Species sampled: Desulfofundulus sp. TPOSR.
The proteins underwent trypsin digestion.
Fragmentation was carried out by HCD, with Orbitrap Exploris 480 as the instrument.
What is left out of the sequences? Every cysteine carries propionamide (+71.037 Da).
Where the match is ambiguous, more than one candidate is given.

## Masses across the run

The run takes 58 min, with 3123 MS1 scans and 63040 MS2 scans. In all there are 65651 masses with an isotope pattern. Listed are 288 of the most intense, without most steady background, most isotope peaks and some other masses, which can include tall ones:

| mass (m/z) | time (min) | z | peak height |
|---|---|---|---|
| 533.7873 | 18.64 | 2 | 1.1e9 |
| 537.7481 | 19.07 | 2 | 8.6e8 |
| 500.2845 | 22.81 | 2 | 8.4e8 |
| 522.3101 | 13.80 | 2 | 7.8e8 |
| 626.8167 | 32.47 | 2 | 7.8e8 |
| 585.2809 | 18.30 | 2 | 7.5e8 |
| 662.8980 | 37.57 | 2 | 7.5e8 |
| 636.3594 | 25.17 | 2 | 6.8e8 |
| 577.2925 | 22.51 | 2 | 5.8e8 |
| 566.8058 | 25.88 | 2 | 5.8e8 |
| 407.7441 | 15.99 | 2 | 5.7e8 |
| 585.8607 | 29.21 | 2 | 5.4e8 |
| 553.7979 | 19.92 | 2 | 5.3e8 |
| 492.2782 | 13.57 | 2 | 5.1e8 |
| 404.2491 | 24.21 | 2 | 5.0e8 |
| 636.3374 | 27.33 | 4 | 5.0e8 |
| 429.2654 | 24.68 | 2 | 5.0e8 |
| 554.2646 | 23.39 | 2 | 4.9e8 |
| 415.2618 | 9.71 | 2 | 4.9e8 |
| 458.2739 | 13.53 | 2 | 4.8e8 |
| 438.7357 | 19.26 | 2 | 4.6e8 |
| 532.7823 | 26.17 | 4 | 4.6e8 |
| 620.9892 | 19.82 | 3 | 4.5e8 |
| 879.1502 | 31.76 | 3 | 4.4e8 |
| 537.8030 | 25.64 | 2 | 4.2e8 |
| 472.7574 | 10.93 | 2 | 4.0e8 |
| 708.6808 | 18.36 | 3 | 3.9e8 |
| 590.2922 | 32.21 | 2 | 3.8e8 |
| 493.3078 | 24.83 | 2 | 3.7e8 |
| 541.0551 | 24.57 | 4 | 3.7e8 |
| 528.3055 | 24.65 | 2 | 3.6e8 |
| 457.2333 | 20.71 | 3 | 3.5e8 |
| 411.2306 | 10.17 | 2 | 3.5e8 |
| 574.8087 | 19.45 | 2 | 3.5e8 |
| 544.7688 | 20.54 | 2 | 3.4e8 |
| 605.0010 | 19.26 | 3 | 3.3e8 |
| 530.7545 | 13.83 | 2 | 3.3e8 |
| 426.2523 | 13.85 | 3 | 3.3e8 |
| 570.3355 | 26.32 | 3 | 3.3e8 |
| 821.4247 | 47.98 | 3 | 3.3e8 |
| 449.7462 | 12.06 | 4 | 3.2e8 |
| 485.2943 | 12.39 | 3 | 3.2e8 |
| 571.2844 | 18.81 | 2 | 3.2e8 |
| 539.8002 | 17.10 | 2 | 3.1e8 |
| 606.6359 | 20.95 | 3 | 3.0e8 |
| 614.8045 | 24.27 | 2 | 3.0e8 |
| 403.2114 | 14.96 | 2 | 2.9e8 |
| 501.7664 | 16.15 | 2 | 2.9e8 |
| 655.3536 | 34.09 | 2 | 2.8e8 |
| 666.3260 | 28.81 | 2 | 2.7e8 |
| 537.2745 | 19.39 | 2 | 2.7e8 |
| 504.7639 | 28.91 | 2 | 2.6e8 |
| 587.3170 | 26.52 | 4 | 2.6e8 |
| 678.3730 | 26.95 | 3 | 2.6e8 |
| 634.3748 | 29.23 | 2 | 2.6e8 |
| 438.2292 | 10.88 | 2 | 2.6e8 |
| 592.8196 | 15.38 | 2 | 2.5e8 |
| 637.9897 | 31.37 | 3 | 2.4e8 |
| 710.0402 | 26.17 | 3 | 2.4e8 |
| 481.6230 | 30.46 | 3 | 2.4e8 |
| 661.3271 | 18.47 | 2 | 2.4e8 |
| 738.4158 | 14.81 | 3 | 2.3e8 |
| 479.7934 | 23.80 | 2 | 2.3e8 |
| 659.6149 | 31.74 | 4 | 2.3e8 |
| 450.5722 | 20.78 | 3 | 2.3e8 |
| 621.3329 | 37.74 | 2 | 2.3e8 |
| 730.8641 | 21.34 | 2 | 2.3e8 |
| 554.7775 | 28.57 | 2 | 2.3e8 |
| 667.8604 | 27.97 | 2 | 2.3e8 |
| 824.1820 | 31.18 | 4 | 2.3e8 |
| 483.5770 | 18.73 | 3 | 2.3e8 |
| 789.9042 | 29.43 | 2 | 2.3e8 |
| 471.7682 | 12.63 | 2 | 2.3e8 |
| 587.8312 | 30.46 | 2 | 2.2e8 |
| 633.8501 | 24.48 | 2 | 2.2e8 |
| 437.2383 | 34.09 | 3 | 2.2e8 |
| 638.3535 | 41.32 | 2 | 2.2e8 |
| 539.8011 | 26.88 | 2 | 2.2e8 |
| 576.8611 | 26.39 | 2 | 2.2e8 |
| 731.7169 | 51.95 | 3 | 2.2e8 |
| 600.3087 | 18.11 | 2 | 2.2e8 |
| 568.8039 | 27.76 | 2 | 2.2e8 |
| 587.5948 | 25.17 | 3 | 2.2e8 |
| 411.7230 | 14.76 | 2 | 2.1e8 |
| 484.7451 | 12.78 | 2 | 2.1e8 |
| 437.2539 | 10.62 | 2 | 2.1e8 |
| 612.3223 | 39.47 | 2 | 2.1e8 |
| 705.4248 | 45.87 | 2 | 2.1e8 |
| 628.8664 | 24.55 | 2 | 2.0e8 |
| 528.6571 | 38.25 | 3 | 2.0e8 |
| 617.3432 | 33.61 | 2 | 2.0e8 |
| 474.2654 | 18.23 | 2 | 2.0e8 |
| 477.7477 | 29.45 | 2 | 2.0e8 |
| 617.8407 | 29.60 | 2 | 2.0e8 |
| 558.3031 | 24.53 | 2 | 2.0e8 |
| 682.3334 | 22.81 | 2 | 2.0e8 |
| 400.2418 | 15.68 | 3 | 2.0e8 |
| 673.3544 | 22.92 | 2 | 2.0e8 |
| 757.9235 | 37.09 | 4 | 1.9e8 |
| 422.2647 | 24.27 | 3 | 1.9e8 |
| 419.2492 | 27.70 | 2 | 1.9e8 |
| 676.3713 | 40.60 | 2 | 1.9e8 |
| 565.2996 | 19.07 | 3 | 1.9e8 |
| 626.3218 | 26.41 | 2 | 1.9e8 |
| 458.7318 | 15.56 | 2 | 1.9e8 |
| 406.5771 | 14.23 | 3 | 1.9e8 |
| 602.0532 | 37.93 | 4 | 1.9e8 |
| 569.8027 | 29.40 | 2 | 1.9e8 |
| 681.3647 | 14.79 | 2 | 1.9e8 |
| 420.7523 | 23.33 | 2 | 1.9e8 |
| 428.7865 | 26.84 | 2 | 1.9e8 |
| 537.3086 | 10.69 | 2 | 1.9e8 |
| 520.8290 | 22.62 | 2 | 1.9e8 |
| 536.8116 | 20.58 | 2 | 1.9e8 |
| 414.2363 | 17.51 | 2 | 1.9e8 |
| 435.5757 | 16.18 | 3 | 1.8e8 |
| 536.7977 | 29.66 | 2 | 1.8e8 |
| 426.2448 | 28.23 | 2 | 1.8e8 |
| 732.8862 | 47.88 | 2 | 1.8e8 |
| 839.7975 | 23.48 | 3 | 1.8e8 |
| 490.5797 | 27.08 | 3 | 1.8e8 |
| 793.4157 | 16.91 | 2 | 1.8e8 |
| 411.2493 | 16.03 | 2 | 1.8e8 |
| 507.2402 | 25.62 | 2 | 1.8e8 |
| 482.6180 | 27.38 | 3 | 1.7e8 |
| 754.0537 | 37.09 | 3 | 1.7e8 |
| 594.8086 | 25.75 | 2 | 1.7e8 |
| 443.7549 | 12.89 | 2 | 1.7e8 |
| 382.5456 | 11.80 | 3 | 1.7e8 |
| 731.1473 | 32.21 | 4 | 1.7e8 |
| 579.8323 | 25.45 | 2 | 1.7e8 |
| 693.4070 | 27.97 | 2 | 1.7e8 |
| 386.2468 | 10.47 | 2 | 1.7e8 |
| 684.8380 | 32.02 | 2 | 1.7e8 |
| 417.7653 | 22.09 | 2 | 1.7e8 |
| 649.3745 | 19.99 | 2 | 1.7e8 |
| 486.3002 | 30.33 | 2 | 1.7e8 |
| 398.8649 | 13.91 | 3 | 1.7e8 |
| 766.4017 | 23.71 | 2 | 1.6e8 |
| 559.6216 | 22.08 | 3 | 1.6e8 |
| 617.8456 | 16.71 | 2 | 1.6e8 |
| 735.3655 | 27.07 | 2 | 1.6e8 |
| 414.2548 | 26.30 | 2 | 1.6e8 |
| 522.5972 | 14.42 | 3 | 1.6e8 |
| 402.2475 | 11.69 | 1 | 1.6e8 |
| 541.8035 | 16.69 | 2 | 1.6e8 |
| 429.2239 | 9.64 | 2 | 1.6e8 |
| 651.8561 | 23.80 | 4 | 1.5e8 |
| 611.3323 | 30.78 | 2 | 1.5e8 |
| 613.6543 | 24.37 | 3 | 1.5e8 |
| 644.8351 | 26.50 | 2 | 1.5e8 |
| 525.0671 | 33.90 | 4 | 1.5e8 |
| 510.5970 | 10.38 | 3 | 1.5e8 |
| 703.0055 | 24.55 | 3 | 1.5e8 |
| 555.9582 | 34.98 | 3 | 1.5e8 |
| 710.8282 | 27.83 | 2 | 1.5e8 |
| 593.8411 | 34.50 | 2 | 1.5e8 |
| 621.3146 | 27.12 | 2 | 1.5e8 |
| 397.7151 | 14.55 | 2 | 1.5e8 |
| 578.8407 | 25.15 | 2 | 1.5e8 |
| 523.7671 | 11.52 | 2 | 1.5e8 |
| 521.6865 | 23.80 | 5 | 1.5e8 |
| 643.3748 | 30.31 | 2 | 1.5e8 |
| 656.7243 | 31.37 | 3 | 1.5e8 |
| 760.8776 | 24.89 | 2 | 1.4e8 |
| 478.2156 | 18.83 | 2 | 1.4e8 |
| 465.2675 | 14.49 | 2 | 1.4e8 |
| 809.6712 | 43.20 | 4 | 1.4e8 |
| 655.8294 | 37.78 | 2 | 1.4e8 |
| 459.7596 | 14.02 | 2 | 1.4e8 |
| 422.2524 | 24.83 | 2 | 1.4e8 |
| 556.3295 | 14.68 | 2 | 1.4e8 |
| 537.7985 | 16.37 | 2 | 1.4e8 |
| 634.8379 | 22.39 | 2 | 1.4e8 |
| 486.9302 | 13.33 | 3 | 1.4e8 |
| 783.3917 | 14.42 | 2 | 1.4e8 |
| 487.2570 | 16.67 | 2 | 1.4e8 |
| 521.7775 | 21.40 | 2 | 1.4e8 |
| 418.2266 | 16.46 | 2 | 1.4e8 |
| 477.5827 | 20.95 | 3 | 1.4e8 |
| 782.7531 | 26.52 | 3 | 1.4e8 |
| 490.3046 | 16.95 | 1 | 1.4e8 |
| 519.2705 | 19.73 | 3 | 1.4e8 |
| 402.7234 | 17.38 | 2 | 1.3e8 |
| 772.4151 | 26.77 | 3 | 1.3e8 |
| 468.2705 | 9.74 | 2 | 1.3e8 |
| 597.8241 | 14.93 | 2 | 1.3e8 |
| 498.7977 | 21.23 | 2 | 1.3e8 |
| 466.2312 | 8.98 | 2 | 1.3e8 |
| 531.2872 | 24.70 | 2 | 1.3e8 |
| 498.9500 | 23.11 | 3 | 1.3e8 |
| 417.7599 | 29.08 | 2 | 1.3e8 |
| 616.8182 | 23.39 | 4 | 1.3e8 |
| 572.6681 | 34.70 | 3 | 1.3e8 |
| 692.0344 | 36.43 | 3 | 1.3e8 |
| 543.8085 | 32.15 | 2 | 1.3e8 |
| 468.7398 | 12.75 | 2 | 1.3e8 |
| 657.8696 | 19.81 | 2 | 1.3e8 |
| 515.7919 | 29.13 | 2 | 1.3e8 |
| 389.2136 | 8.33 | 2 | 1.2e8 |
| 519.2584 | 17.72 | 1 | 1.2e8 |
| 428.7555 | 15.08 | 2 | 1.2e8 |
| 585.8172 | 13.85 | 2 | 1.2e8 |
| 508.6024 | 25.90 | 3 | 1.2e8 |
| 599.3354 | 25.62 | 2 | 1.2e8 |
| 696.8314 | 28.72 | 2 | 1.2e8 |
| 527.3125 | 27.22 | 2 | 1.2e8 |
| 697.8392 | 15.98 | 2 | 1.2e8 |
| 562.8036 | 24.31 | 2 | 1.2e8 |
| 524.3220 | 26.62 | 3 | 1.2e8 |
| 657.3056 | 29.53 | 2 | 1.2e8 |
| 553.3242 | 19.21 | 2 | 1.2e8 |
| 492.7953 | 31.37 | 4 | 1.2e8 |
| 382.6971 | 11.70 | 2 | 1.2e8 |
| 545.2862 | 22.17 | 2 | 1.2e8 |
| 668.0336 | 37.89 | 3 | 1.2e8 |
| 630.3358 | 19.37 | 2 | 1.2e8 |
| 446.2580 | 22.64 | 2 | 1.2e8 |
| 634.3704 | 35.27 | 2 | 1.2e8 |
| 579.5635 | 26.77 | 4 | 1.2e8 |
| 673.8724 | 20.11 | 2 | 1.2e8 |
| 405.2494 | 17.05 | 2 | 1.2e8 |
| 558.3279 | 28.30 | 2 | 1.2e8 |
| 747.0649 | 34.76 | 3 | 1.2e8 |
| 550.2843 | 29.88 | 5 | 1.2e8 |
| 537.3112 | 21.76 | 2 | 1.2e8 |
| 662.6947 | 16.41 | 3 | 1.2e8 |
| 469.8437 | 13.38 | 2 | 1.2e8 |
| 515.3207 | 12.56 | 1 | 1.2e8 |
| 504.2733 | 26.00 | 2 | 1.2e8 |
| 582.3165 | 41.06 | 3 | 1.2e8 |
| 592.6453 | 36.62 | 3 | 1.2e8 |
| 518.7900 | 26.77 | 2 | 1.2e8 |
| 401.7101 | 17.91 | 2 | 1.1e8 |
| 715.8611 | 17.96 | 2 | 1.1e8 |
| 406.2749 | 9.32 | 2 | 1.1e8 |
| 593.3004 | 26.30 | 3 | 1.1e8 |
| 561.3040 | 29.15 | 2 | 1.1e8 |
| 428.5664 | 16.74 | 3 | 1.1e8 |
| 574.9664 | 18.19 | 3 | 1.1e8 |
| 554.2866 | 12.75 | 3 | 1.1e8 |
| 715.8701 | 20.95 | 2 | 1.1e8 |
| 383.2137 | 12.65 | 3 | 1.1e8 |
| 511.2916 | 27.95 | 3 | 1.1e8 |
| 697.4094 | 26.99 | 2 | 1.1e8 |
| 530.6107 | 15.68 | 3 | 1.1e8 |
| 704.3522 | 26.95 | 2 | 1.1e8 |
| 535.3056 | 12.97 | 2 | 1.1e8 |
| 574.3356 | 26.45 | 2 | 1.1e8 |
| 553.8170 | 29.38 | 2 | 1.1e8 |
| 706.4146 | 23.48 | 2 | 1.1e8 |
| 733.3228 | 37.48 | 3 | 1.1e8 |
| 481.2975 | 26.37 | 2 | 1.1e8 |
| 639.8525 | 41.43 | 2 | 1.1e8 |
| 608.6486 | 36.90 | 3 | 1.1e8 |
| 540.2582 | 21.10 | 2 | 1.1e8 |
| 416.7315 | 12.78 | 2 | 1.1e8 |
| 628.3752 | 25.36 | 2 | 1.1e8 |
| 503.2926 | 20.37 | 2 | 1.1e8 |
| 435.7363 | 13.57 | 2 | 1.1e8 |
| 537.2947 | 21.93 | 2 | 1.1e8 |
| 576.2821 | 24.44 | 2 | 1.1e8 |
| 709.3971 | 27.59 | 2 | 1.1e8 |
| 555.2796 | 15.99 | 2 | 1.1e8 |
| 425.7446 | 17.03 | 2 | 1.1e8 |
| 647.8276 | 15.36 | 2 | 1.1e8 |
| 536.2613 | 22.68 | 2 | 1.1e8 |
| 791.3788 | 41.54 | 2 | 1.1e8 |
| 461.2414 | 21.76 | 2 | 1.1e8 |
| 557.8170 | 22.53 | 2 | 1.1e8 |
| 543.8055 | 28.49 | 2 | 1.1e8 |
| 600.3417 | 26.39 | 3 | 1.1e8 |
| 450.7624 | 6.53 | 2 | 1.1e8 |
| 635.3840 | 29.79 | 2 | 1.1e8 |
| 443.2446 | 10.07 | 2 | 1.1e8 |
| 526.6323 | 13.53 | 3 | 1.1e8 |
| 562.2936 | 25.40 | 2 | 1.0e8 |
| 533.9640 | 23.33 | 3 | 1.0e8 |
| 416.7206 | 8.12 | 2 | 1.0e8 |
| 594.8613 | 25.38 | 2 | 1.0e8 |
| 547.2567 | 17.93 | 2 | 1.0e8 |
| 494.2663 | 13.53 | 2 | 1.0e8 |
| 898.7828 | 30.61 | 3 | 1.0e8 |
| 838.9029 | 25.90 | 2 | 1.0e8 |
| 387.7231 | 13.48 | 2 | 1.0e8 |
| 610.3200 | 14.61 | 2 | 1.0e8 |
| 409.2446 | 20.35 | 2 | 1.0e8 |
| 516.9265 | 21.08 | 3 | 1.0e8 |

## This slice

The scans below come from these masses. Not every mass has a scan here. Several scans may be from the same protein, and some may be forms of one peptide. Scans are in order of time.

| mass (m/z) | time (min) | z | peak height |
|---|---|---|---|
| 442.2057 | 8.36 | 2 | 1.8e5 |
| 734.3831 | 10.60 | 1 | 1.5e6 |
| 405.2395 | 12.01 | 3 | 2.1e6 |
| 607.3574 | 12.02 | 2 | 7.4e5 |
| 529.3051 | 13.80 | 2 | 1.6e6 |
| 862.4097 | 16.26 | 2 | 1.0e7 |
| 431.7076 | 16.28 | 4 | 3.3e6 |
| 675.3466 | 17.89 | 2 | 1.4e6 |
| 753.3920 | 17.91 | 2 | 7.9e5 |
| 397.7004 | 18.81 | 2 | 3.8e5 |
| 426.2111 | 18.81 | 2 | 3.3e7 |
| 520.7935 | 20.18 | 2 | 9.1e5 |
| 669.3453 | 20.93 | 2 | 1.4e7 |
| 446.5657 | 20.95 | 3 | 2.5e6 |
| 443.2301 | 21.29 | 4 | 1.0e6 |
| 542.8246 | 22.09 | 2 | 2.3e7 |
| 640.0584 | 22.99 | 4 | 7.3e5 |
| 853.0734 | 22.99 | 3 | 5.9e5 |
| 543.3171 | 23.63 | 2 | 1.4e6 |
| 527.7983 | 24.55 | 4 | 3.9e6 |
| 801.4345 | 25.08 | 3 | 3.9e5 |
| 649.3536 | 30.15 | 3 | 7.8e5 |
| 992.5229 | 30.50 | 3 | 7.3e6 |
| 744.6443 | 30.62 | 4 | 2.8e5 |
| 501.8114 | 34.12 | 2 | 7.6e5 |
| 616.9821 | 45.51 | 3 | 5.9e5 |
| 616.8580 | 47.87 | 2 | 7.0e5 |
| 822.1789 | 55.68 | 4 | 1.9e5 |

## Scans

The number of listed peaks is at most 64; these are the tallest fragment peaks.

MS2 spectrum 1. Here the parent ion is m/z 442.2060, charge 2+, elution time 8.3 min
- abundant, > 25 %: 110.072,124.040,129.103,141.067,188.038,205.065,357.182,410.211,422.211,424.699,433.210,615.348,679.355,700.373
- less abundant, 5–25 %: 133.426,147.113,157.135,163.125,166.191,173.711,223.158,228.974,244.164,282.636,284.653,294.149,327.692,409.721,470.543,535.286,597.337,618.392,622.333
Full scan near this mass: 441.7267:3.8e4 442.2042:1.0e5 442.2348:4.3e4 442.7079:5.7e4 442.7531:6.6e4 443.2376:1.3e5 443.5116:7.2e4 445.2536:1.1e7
Peak labels:
- y7, 679.355
- y7-CH4SO, 615.348
- y1-H2O, 129.103
- y4, 422.211
- b2-CH4SO, 141.067
- b2, 205.065
- y6, 622.333
- y1, 147.113
- y5, 535.286
- y2, 294.149
Sequence: GM(+15.99)GSLGAM(+15.99)K (0.99)

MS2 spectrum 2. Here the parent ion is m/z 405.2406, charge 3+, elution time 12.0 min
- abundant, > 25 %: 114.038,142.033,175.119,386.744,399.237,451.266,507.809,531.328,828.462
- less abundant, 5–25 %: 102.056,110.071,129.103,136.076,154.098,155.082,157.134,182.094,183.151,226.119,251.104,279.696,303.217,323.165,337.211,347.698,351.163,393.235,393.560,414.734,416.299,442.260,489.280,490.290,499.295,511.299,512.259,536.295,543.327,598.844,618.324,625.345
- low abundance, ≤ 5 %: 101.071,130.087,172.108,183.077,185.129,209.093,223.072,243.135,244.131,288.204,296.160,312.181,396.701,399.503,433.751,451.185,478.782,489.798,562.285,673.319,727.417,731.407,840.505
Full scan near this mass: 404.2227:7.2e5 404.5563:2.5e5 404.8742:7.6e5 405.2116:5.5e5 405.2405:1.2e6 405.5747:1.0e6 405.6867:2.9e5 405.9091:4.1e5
Peak labels:
- prec-H2O 3+, 399.237
- y7 2+, 451.266
- y8 2+, 507.809
- y6 2+, 386.744
- y1, 175.119
- y9 2+, 543.327
- y7-H2O 2+, 442.260
- y4 2+, 279.696
- int(AL-CO), 157.134
- y8-NH3 2+, 499.295
- y5 2+, 337.211
- y2, 303.217
- b2-H2O, 182.094
- imm(E), 102.056
- b9-H2O 2+, 511.299
- int(AL), 185.129
- a1, 101.071
- b2-NH3, 183.077
- int(LE), 243.135
- a2, 172.108
- b3-NH3, 296.160
Sequence: QALEVDRVKR (0.99)

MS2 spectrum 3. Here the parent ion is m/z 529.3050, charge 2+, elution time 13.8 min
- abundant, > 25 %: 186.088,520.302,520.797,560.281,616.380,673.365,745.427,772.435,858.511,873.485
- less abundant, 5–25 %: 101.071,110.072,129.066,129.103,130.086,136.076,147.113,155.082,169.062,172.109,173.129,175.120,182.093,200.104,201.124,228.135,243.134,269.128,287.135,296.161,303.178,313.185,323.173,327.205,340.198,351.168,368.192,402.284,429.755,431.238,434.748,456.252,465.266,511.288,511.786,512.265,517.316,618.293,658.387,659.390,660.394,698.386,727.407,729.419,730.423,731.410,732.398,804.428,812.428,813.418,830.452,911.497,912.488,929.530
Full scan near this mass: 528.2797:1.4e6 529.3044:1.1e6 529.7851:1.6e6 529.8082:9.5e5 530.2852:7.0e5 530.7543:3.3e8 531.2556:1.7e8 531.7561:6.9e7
Against scan 2, the neutral mass is about 156.10 Da lighter. Shifted by that mass, divided by the ion's charge: that scan's y2 to 147.113 (y1 here), y8 2+ to 429.755 (y7 2+ here), y9 2+ to 465.266 (y8 2+ here).
Peak labels:
- prec-NH3 2+, 520.797
- prec-H2O 2+, 520.302
- y7, 858.511
- y6, 745.427
- y5, 616.380
- b7, 812.428
- y1-H2O, 129.103
- y1, 147.113
- b2, 200.104
- y4, 517.316
- a2, 172.109
- b2-H2O, 182.093
- a1, 101.071
- b8 2+, 456.252
- y3, 402.284
- y8, 929.530
- y8 2+, 465.266
- b3-NH3, 296.161
- b8, 911.497
- y1-NH3, 130.086
- y7 2+, 429.755
- y6-H2O, 727.407
- int(LE), 243.134
- b3, 313.185
Sequence: QALEVDRVK (0.99)

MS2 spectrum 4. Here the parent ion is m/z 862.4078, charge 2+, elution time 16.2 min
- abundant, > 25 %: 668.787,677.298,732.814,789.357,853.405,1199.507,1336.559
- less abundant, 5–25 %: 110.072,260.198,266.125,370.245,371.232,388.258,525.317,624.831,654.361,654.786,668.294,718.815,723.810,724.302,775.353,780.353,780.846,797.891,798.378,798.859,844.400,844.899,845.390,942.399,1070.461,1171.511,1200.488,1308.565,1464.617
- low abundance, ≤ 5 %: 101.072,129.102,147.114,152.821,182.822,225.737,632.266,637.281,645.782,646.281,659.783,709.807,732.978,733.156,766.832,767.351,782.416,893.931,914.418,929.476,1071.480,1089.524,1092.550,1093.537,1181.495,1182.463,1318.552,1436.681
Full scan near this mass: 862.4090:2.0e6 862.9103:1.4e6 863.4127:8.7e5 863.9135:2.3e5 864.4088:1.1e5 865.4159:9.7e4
Peak labels:
- b12 2+, 732.814
- prec-H2O 2+, 853.405
- b13 2+, 789.357
- b11 2+, 668.787
- b10, 1199.507
- b11, 1336.559
- y4, 525.317
- imm(H), 110.072
- b12-H2O 2+, 723.810
- y13 2+, 797.891
- y3, 388.258
- b9, 1070.461
- y3-NH3, 371.232
- y9 2+, 624.831
- y3-H2O, 370.245
- b12-NH3 2+, 724.302
- y2, 260.198
- b13-H2O 2+, 780.353
- b13-NH3 2+, 780.846
- a10, 1171.511
- y5, 654.361
- b12, 1464.617
- int(HQ), 266.125
- b8, 942.399
- a11, 1308.565
- y1, 147.114
- b11-H2O 2+, 659.783
- y1-H2O, 129.102
- b11-H2O, 1318.552
- imm(Q), 101.072
- y6, 782.416
- b10-H2O, 1181.495
- b10-NH3, 1182.463
- b6, 632.266
- y8, 1092.550
Sequence: EGSSDRYFQEHQLK (0.99)

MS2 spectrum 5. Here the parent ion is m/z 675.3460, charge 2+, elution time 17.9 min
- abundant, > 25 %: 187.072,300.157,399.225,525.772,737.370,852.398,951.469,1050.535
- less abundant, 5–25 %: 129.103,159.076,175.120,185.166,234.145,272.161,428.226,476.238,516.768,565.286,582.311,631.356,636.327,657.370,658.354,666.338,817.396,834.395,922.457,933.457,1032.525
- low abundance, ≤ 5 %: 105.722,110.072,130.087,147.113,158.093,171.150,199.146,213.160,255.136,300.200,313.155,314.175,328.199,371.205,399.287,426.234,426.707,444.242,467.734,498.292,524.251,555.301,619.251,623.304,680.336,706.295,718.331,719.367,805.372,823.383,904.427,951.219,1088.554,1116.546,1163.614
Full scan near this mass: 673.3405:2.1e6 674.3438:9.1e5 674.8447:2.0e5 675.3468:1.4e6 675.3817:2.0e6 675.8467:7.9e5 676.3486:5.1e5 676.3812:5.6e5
Peak labels:
- y9, 951.469
- b3, 300.157
- y8, 852.398
- y10, 1050.535
- y10 2+, 525.772
- b4, 399.225
- y7, 737.370
- b2, 187.072
- y5, 565.286
- y11 2+, 582.311
- y4, 428.226
- prec-H2O 2+, 666.338
- y9 2+, 476.238
- y9-H2O, 933.457
- a3, 272.161
- y2, 234.145
- y6, 636.327
- y10-H2O, 1032.525
- a2, 159.076
- y8-H2O, 834.395
- y1-H2O, 129.103
- y10-H2O 2+, 516.768
- int(IV-CO), 185.166
- b9, 922.457
- y1, 147.113
- y11, 1163.614
- int(IV), 213.160
- y8 2+, 426.707
- imm(H), 110.072
- int(VV-CO), 171.150
- b11, 1116.546
- y3, 371.205
- a11, 1088.554
- y7-H2O, 719.367
- b5, 498.292
- int(VV), 199.146
- y1-NH3, 130.087
Sequence: DAIVVDTAHGHSK (0.99)

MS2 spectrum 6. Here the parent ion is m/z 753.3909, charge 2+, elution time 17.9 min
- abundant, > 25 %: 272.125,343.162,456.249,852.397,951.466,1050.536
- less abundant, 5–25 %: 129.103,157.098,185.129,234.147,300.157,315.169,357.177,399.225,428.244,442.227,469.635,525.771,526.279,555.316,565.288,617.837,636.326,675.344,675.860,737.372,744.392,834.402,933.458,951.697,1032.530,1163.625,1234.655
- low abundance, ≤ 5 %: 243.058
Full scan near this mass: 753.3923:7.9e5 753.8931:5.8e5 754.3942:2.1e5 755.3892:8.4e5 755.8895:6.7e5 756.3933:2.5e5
Relative to scan 5, this peptide measures about 156.09 Da heavier. The two peak together, so the shorter may have broken off the longer in the ion source. Recurring here: that scan's y5, y6, y7, y8, y9, y10, y10 2+ and y11. Shifted by that mass: that scan's b2 to 343.162 (b4 here), b3 to 456.249 (b5 here), b4 to 555.316 (b6 here).
Peak labels:
- y10, 1050.536
- y9, 951.466
- b4, 343.162
- y8, 852.397
- b3, 272.125
- b5, 456.249
- a2, 129.103
- y11, 1163.625
- b6, 555.316
- y7, 737.372
- y13 2+, 675.344
- y10 2+, 525.771
- y5, 565.288
- a4, 315.169
- y10-H2O, 1032.530
- b2, 157.098
- prec-H2O 2+, 744.392
- y6, 636.326
- y9-H2O, 933.458
- int(AI), 185.129
- int(VDAI), 399.225
- y2, 234.147
- int(DAI), 300.157
- y8-H2O, 834.402
- y12 2+, 617.837
- y12, 1234.655
Sequence: GVDAIVVDTAHGHSK (0.99)

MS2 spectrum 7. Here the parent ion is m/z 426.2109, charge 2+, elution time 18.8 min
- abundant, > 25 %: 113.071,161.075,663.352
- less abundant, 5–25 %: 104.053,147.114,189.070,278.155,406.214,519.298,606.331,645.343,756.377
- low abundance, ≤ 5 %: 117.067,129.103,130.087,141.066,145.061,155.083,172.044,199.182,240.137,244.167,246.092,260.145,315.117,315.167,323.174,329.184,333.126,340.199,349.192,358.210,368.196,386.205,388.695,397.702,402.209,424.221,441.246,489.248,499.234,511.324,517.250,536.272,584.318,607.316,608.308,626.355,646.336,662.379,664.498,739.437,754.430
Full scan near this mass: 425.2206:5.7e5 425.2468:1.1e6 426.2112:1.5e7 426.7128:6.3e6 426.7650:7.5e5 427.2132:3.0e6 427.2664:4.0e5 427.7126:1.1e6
Peak labels:
- y7, 663.352
- a2, 161.075
- y4, 406.214
- b2, 189.070
- y2, 278.155
- y5, 519.298
- y6, 606.331
- y7-H2O, 645.343
- imm(M), 104.053
- y1, 147.114
- y3, 349.192
- y1-H2O, 129.103
- b3, 246.092
- y1-NH3, 130.087
- int(GSLG), 315.167
- y2-H2O, 260.145
- y8 2+, 397.702
- int(GS), 145.061
- b4, 333.126
- int(GS-CO), 117.067
- y8-H2O 2+, 388.695
- int(SLGA), 329.184
- b4-H2O, 315.117
- y7-H2O 2+, 323.174
Sequence: GMGSLGAMK (0.99)

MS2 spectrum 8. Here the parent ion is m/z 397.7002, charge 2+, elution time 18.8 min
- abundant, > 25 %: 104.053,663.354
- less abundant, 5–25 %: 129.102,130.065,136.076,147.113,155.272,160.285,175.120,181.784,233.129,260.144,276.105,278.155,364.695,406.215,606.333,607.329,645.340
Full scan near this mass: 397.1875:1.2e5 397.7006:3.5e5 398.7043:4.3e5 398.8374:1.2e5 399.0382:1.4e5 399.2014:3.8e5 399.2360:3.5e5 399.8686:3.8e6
Compared with scan 7, this peptide measures about 57.02 Da lighter. The two peak together, so the shorter may have broken off the longer in the ion source. Shared peaks include that scan's y1, y2, y4, y6 and y7. Shifted by that mass: scan 7's b4 to 276.105 (b3 here).
Peak labels:
- y7, 663.354
- imm(M), 104.053
- y6, 606.333
- y4, 406.215
- y2, 278.155
- y1, 147.113
- y7-H2O, 645.340
- y1-H2O, 129.102
- y2-H2O, 260.144
- b3, 276.105
Sequence: MGSLGAMK (0.99)

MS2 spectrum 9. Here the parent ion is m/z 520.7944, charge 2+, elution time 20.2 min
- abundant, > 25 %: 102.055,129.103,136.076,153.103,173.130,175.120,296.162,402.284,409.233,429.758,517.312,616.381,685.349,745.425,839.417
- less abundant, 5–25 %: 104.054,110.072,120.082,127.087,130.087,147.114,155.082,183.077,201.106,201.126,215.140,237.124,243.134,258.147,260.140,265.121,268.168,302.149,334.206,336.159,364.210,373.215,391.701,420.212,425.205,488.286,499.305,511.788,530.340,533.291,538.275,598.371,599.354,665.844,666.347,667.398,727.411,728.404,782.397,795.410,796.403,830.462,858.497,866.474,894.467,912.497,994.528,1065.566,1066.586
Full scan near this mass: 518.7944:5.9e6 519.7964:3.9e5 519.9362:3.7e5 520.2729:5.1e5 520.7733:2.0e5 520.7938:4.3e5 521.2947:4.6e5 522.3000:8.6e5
Relative to scan 3, the neutral mass is about 17.02 Da lighter. The peaks in common include scan 3's y1, y3, y4, y5, y6 and y7 2+. Moved by the same mass: scan 3's b2 to 183.077, b3 to 296.162, b7 to 795.410, b8 to 894.467.
Peak labels:
- y5, 616.381
- y6, 745.425
- y4, 517.312
- b3, 296.162
- y3, 402.284
- imm(E), 102.055
- y7 2+, 429.758
- y1-H2O, 129.103
- y6 2+, 373.215
- int(LE), 243.134
- y1, 147.114
- b4, 425.205
- y6-H2O, 727.411
- a3, 268.168
- b7, 795.410
- y6-H2O 2+, 364.210
- a2, 155.082
- prec-H2O 2+, 511.788
- y1-NH3, 130.087
- b8, 894.467
- b2, 183.077
- int(LE-CO), 215.140
- y4-H2O, 499.305
- y5-NH3, 599.354
- y5-H2O, 598.371
- a8, 866.474
- y6-NH3, 728.404
Sequence: (-17.03)-QALEVDRVK (0.99)
Probably co-isolated: SLGPFEPHR, 2+, precursor 520.27. Ions: y1 175.120, b2 201.126, b3 258.147, y3 409.233, y4 538.275, y5 685.349, y6 782.397, y7 839.417

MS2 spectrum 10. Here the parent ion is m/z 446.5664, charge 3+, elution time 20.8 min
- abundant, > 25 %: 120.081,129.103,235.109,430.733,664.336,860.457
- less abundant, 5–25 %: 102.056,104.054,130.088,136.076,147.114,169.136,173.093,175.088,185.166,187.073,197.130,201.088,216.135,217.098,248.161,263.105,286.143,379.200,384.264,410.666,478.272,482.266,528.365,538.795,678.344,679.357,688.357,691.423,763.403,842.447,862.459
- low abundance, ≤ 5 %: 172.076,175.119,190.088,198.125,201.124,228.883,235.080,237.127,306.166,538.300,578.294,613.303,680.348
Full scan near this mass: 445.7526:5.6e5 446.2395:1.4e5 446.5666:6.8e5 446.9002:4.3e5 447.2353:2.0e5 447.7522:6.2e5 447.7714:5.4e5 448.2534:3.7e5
Peak labels:
- a2, 235.109
- y1-H2O, 129.103
- y8, 860.457
- y6, 664.336
- imm(F), 120.081
- y8 2+, 430.733
- int(SK), 216.135
- y2, 248.161
- y3, 379.200
- y4, 478.272
- y1, 147.114
- int(PV-CO), 169.136
- imm(E), 102.056
- y7, 763.403
- int(PV), 197.130
- b2, 263.105
- imm(M), 104.054
- int(VGE), 286.143
- y8-H2O, 842.447
- y1-NH3, 130.088
- int(GE), 187.073
- int(PVGEV), 482.266
- y10 2+, 538.300
- int(PVGEVM), 613.303
- int(SK-H2O), 198.125
Sequence: DFSKPVGEVMTK (0.99)

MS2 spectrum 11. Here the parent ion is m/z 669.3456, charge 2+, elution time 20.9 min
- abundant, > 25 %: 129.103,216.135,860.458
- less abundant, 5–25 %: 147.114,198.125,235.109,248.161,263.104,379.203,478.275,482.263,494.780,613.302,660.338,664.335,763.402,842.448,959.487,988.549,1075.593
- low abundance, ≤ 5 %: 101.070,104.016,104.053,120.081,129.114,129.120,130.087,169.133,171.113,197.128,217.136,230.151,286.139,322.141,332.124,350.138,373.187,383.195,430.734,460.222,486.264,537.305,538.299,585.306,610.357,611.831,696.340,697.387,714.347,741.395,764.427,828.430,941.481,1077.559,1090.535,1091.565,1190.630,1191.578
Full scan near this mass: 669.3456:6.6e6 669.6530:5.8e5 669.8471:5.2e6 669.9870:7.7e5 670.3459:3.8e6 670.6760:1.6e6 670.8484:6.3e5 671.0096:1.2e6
Same neutral mass as scan 10, in a different charge state and at about the same time. The peaks in common include that scan's y2, y3, y4, y6, y7, y8, y8 2+ and y10 2+.
Peak labels:
- y8, 860.458
- y1-H2O, 129.103
- int(SK), 216.135
- a2, 235.109
- b2, 263.104
- y2, 248.161
- y6, 664.335
- y10, 1075.593
- int(SK-H2O), 198.125
- y9 2+, 494.780
- y3, 379.203
- int(PVGEV), 482.263
- y8-H2O, 842.448
- y4, 478.275
- int(PVGEVM), 613.302
- y1, 147.114
- b9, 959.487
- y9, 988.549
- y7, 763.402
- prec-H2O 2+, 660.338
- int(PVGE), 383.195
- b3, 350.138
- y11 2+, 611.831
- y10 2+, 538.299
- y8 2+, 430.734
- y1-NH3, 130.087
- imm(M), 104.053
- b7-NH3, 714.347
- b10, 1090.535
- y2-H2O, 230.151
- int(PV-CO), 169.133
- int(PV), 197.128
- b4-H2O, 460.222
- int(VGE), 286.139
- a3, 322.141
- b3-H2O, 332.124
- imm(F), 120.081
- b11, 1191.578
- b9-H2O, 941.481
- y9-NH3 2+, 486.264
Sequence: DFSKPVGEVMTK (0.99)

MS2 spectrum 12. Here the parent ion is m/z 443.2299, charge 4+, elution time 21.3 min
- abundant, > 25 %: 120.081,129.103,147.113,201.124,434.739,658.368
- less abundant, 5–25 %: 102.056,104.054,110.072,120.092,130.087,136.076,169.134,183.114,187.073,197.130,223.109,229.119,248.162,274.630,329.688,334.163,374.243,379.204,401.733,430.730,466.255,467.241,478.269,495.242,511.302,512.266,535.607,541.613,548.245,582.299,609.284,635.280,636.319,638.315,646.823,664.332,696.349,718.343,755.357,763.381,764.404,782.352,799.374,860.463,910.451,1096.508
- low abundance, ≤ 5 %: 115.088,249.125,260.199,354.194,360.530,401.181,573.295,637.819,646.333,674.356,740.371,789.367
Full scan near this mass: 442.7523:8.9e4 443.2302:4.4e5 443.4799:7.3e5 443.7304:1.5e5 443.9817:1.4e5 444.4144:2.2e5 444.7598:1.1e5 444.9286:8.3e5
Against scan 10, the neutral mass is about 432.21 Da heavier. Shared peaks include scan 10's y1, y2, y3, y4, y6, y8 and y8 2+.
Peak labels:
- imm(F), 120.081
- y1-H2O, 129.103
- y1, 147.113
- y2, 248.162
- y3, 379.204
- imm(E), 102.056
- y1-NH3, 130.087
- y6, 664.332
- imm(M), 104.054
- y8 2+, 430.730
- b11 2+, 646.823
- y4, 478.269
- y14 3+, 541.613
- y8, 860.463
- b4, 548.245
- b8-H2O 2+, 495.242
- b7, 910.451
- b10 2+, 582.299
- b6, 782.352
- b11-NH3 2+, 638.315
- b12 2+, 696.349
- b4 2+, 274.630
- b11-H2O 2+, 637.819
- b10-H2O 2+, 573.295
- a2, 249.125
- y6-H2O, 646.333
- int(ERD), 401.181
Sequence: FERDFSKPVGEVMTK (0.99)

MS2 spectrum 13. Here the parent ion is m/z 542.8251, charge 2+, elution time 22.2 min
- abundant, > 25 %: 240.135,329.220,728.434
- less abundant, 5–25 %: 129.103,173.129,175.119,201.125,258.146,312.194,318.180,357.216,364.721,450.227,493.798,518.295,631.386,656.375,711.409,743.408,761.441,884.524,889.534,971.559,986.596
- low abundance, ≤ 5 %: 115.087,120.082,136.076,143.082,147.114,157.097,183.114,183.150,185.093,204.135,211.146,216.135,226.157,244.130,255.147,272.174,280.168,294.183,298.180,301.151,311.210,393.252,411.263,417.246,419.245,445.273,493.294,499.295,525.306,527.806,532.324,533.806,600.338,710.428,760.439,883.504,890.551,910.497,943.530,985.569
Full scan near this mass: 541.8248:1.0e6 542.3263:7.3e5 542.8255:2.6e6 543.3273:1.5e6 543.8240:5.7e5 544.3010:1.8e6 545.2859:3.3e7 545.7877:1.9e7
Peak labels:
- y7, 728.434
- b3-H2O, 240.135
- a4, 329.220
- b3, 258.146
- y1-H2O, 129.103
- b2, 201.125
- y7 2+, 364.721
- y5, 518.295
- y10, 971.559
- y9, 884.524
- y3, 318.180
- a2, 173.129
- y7-NH3, 711.409
- y6, 631.386
- int(PIT), 312.194
- b4, 357.216
- int(PI-CO), 183.150
- y7-H2O, 710.428
- y4, 417.246
- int(PITVN), 525.306
- int(SGV), 244.130
- int(VPIT), 411.263
- int(PI), 211.146
- int(PIT-H2O), 294.183
- b2-H2O, 183.114
- y1, 147.114
- y3-NH3, 301.151
- y2, 204.135
- int(GV), 157.097
Sequence: ISGVPITVNGK (0.99)

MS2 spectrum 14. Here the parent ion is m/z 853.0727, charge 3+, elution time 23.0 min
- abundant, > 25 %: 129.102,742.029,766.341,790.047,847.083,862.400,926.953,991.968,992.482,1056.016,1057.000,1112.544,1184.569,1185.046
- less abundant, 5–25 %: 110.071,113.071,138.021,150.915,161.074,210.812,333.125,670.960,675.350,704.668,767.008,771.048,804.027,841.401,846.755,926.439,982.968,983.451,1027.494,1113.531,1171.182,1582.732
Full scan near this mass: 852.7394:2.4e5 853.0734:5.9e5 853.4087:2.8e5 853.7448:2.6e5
Peak labels:
- y18 2+, 1056.016
- y21 2+, 1184.569
- y21 3+, 790.047
- y1-H2O, 129.102
- y16 2+, 991.968
- y14 2+, 862.400
- y19 2+, 1112.544
- y15 2+, 926.439
- a2, 161.074
- imm(H), 110.071
- y16-NH3 2+, 983.451
- y16-H2O 2+, 982.968
- y17 2+, 1027.494
- b4, 333.125
Sequence: GMGSLGAMKEGSSDRYFQEHQLK picked at isotope +1 (0.90)

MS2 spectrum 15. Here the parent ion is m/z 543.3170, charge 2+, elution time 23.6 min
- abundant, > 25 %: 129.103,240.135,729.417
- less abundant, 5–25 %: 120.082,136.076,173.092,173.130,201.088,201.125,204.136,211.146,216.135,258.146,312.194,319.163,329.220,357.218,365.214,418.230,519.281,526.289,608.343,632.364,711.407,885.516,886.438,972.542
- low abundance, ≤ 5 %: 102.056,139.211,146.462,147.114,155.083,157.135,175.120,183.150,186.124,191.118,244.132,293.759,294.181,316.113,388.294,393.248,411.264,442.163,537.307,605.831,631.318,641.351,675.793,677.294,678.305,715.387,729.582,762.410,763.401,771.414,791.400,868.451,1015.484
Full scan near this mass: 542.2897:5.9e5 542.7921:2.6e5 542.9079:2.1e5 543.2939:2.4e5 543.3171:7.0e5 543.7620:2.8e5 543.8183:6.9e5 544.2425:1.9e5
Against scan 13, the neutral mass is about 0.98 Da heavier. Shared peaks include that scan's b2, b3, b4, y1 and y2. Shifted by that mass: scan 13's y3 to 319.163, y4 to 418.230, y5 to 519.281, y6 to 632.364, y7 to 729.417.
Peak labels:
- y7, 729.417
- y1-H2O, 129.103
- b3-H2O, 240.135
- a4, 329.220
- b3, 258.146
- y10, 972.542
- y5, 519.281
- a2, 173.130
- b2, 201.125
- y9, 885.516
- int(PITVN(+0.98)), 526.289
- y7 2+, 365.214
- y3, 319.163
- int(PI), 211.146
- y2, 204.136
- y6, 632.364
- y4, 418.230
- int(PIT), 312.194
- y7-H2O, 711.407
- b4, 357.218
- int(PI-CO), 183.150
- int(SGV), 244.132
- int(VPIT), 411.264
- y1, 147.114
- int(PIT-H2O), 294.181
- y2-H2O, 186.124
Sequence: ISGVPITVN(+0.98)GK (0.99)

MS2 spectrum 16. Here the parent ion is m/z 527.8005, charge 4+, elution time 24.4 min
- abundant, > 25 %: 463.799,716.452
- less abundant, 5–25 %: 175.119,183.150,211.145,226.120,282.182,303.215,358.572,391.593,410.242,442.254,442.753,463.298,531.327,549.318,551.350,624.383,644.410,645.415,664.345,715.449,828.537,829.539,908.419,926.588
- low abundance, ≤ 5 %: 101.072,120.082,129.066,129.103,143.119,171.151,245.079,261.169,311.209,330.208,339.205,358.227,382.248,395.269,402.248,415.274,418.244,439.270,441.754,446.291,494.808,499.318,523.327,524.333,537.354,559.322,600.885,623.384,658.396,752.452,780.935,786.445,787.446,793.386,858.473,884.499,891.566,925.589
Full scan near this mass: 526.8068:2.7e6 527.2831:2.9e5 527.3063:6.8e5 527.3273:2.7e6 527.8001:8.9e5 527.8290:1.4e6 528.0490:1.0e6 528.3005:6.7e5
Peak labels:
- y7, 908.419
- b9 2+, 551.350
- y5, 664.345
- y1, 175.119
- y4, 549.318
- y6, 793.386
- imm(F), 120.082
- y3, 402.248
- b8 2+, 494.808
- b8 3+, 330.208
- b11 2+, 658.396
- b7, 891.566
- b4 2+, 261.169
- b10 2+, 600.885
- b11 3+, 439.270
Sequence: RHKVEKLPIVDEDFNLR (0.90)

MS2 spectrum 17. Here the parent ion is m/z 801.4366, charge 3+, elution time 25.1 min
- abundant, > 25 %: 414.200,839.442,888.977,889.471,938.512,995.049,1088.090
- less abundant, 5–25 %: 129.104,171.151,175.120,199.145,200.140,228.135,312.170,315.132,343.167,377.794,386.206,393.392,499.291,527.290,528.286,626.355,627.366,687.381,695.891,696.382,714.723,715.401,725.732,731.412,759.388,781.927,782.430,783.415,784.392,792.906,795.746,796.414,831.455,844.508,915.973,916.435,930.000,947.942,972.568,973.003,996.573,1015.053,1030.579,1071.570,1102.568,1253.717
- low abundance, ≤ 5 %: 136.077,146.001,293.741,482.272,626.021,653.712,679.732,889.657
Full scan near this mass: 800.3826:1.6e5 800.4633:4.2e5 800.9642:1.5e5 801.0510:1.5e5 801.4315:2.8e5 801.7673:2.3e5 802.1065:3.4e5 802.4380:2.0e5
Peak labels:
- y18 2+, 938.512
- y17 2+, 888.977
- y19 2+, 995.049
- y21 2+, 1088.090
- y16 2+, 839.442
- b5, 414.200
- y20 2+, 1030.579
- y15 2+ M+1, 782.430
- b6, 527.290
- b4, 343.167
- y13 2+, 695.891
- int(VV-CO), 171.151
- y15 2+, 781.927
- a6, 499.291
- y8, 844.508
- y12, 1253.717
- y21 3+, 725.732
- y12 2+, 627.366
- prec-NH3 3+, 795.746
- y13-NH3 2+, 687.381
- a5, 386.206
- y14 2+, 731.412
- b7, 626.355
- int(VV), 199.145
- y18-NH3 2+, 930.000
- b3, 228.135
- y1, 175.120
- a3, 200.140
Sequence: AGVDAIVVDTAHGHSKGVLETVAR (0.99)

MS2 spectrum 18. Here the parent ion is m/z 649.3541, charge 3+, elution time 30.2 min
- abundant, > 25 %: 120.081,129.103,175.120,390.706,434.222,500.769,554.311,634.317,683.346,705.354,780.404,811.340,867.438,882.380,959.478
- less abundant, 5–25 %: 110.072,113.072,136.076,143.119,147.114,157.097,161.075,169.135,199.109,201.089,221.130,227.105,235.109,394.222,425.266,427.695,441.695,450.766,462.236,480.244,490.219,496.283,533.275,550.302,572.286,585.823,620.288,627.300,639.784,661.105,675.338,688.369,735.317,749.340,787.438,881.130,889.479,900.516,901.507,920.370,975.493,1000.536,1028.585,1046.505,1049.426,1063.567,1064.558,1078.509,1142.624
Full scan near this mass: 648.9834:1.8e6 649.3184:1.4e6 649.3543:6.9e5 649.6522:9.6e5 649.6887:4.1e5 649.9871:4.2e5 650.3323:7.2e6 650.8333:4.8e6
Peak labels:
- y7, 705.354
- y6, 634.317
- y1, 175.120
- b7, 787.438
- imm(Y), 136.076
- b11, 1142.624
- b6, 688.369
- y10, 975.493
- b8, 900.516
- y5, 533.275
- b10, 1028.585
- b7 2+, 394.222
- y4, 462.236
- b8 2+, 450.766
Sequence: KYPEVAVIAGNVATAEGTR (0.99)
Probably co-isolated: FDFTHYAPVSPEELHR, 3+, precursor 648.98. Ions: y3 425.266, y5 683.346, y6 780.404, b6 811.340, y7 867.438, b7 882.380, b9 1078.509

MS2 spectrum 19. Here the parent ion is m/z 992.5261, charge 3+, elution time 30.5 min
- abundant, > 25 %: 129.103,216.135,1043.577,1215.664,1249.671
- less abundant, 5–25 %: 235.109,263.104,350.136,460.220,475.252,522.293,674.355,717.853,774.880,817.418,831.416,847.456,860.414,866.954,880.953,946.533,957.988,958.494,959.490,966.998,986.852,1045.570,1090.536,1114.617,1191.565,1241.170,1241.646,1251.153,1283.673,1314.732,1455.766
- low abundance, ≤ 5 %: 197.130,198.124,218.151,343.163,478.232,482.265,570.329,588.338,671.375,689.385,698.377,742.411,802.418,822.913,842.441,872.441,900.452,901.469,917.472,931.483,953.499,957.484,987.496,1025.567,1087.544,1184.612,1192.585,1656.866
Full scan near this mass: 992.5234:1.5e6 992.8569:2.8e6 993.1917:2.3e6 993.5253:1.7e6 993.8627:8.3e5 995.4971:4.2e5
Relative to scan 11, the neutral mass is about 1637.88 Da heavier. Shared peaks include that scan's b2, b3, b9, b10 and b11. Moved by the same mass, divided by the ion's charge: scan 11's y8 2+ to 1249.671 (y24 2+ here).
Peak labels:
- y10, 1043.577
- y1-H2O, 129.103
- y12, 1215.664
- int(SK), 216.135
- y24 2+, 1249.671
- y11, 1114.617
- y13, 1314.732
- y8, 847.456
- b2, 263.104
- y10 2+, 522.293
- a2, 235.109
- b18 2+, 966.998
- b3, 350.136
- b15 2+, 831.416
- b9, 959.490
- b24 2+, 1251.153
- b16 2+, 880.953
- b10, 1090.536
- b18-H2O 2+ M+1, 958.494
- b14 2+, 774.880
- b6, 674.355
- b11, 1191.565
- y4, 475.252
- b13 2+, 717.853
- b8, 860.414
- b18-H2O 2+, 957.988
- b4-H2O, 460.220
- y9, 946.533
- prec-NH3 3+, 986.852
- int(SK-H2O), 198.124
- y6-H2O, 671.375
- b17 2+, 931.483
- b15-NH3 2+, 822.913
- y6, 689.385
- b4, 478.232
- y5, 588.338
- b16-NH3 2+, 872.441
- y5-H2O, 570.329
- int(PVGEV), 482.265
- int(DNL), 343.163
- int(PV), 197.130
- y10-H2O, 1025.567
- y2, 218.151
Sequence: DFSKPVGEVMTKDNLVTAPVGTTLEQAK (0.99)

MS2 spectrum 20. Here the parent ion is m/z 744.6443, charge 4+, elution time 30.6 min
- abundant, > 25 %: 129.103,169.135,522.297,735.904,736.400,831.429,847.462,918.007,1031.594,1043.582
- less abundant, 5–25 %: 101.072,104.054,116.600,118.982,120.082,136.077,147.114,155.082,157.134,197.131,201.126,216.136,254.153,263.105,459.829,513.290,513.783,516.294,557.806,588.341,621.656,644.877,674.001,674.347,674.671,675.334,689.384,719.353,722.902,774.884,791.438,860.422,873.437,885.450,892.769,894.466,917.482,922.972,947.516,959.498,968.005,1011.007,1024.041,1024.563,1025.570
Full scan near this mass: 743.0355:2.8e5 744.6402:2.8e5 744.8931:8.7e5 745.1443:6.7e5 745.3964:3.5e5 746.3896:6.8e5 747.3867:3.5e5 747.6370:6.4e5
Same neutral mass as scan 19, in a different charge state and at about the same time. Recurring here: that scan's b9, b14 2+, b15 2+, y5, y6, y8, y10 and y10 2+.
Peak labels:
- y10 2+, 522.297
- y1-H2O, 129.103
- y10, 1043.582
- y8, 847.462
- b15 2+, 831.429
- b14 2+, 774.884
- b17-NH3 2+, 922.972
- b9, 959.498
- y10-H2O, 1025.570
- b6, 674.347
- imm(Q), 101.072
- imm(F), 120.082
- b8, 860.422
- b2, 263.105
- y10-H2O 2+, 513.290
- y10-NH3 2+, 513.783
- y11 2+, 557.806
- y2-NH3, 201.126
- int(PVG), 254.153
- y6, 689.384
- y1, 147.114
- y5, 588.341
- imm(M), 104.054
Sequence: DFSKPVGEVMTKDNLVTAPVGTTLEQAK (0.90)

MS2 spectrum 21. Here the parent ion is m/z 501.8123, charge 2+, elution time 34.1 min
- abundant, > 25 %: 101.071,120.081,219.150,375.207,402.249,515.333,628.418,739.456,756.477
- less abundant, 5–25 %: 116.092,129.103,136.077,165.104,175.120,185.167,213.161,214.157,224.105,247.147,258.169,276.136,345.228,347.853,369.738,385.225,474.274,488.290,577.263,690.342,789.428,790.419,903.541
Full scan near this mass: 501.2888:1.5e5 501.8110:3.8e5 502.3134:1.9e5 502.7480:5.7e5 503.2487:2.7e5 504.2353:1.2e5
Peak labels:
- y6, 628.418
- y7, 756.477
- y5, 515.333
- y4, 402.249
- imm(F), 120.081
- a2, 219.150
- imm(Q), 101.071
- b3, 375.207
- y7-NH3, 739.456
- b2, 247.147
- y8, 903.541
- int(FQ), 276.136
- y1, 175.120
- b4, 488.290
- y4-NH3, 385.225
- y3, 345.228
- y5 2+, 258.169
Sequence: VFQLIGGLR (0.99)

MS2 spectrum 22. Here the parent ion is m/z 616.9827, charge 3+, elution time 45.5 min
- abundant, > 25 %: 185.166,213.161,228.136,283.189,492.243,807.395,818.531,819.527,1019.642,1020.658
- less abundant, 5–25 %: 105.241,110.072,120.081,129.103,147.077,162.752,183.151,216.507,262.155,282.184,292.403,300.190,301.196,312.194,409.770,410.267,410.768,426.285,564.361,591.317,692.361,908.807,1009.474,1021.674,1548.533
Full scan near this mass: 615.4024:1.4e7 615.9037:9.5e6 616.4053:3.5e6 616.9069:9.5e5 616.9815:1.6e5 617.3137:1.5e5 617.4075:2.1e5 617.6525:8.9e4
Peak labels:
- b2, 228.136
- y7, 807.395
- y4, 492.243
- y5, 591.317
- y6, 692.361
- y2, 262.155
- y9, 1009.474
Sequence: LNIPLMSAAMDTVTESR (0.90)

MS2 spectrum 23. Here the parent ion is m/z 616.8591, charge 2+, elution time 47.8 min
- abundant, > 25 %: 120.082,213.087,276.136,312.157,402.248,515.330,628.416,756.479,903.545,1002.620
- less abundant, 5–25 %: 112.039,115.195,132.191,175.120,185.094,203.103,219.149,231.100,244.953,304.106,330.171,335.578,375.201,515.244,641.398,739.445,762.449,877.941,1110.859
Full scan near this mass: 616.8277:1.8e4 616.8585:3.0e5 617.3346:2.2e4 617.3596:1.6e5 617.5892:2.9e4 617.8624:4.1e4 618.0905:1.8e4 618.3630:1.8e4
Compared with scan 21, this peptide measures about 230.09 Da heavier. Shared peaks include scan 21's y1, y4, y5, y6, y7 and y8.
Peak labels:
- y8, 903.545
- y6, 628.416
- y7, 756.479
- y5, 515.330
- y4, 402.248
- b2-H2O, 213.087
- imm(F), 120.082
- y9, 1002.620
- int(FQ), 276.136
- b3-H2O, 312.157
- y7-NH3, 739.445
- a2, 203.103
- b2, 231.100
- y1, 175.120
- b3, 330.171
Sequence: ETVFQLIGGLR (0.99)

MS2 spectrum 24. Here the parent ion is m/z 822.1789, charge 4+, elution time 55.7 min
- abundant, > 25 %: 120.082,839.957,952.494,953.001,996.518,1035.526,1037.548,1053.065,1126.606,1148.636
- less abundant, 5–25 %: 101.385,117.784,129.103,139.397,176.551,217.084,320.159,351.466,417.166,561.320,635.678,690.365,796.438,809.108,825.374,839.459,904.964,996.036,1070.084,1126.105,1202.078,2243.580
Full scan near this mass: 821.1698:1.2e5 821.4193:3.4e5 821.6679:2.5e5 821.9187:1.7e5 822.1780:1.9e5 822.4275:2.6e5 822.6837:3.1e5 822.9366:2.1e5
Peak labels:
- y16 2+ M+1, 953.001
- y16 2+, 952.494
- imm(F), 120.082
- y19 2+ M+1, 1126.606
- b10, 1035.526
- y14 2+ M+1, 839.957
- b8, 825.374
- y19 2+, 1126.105
- b2, 217.084
- y14 2+, 839.459
- y17 2+, 996.036
Sequence: SEHGVISDPIFLSPESPISEALLLMERYR (0.60); or other (0.40)

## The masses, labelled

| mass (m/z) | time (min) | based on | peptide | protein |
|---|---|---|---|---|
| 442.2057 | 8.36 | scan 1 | GM(+15.99)GSLGAM(+15.99)K | guaB |
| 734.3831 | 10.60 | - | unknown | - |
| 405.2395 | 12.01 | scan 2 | QALEVDRVKR | guaB |
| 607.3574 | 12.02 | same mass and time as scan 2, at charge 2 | QALEVDRVKR | guaB |
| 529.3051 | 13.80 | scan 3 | QALEVDRVK | guaB |
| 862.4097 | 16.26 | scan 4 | EGSSDRYFQEHQLK | guaB |
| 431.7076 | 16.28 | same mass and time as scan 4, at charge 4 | EGSSDRYFQEHQLK | guaB |
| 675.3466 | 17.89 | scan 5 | DAIVVDTAHGHSK | guaB |
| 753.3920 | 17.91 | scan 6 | GVDAIVVDTAHGHSK | guaB |
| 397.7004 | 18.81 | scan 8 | MGSLGAMK | guaB |
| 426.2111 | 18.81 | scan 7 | GMGSLGAMK | guaB |
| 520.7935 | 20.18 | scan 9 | (-17.03)-QALEVDRVK | guaB |
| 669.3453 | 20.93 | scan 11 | DFSKPVGEVMTK | guaB |
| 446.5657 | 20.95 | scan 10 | DFSKPVGEVMTK | guaB |
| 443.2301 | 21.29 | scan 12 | FERDFSKPVGEVMTK | guaB |
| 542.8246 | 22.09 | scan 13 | ISGVPITVNGK | guaB |
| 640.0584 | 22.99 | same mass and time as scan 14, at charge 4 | GMGSLGAMKEGSSDRYFQEHQLK picked at isotope +1 | guaB |
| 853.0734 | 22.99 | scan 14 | GMGSLGAMKEGSSDRYFQEHQLK picked at isotope +1 | guaB |
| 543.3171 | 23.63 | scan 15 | ISGVPITVN(+0.98)GK | guaB |
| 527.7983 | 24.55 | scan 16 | RHKVEKLPIVDEDFNLR | guaB |
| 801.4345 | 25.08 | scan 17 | AGVDAIVVDTAHGHSKGVLETVAR | guaB |
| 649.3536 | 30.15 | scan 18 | KYPEVAVIAGNVATAEGTR | guaB |
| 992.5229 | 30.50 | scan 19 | DFSKPVGEVMTKDNLVTAPVGTTLEQAK | guaB |
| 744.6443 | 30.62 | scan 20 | DFSKPVGEVMTKDNLVTAPVGTTLEQAK | guaB |
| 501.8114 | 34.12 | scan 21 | VFQLIGGLR | guaB |
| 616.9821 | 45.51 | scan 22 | LNIPLMSAAMDTVTESR | guaB |
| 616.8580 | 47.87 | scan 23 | ETVFQLIGGLR | guaB |
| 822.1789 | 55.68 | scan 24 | SEHGVISDPIFLSPESPISEALLLMERYR (uncertain) | guaB, if the peptide is right |

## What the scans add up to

- Scans 1, 2, 3, 4, 5, 6, 7, 8, 9, 10, 11, 12, 13, 14, 15, 16, 17, 18, 19, 20, 21, 22 and 23: 18 peptides of Inosine-5'-monophosphate dehydrogenase (guaB, A0A1M6CIL3, Desulfofundulus thermosubterraneus). These scans cover residues 43-59, 82-91, 121-131, 143-173, 178-194, 241-264, 268-286, 388-410 and 428-438 of its 486 residues. Scan 24 may belong here too.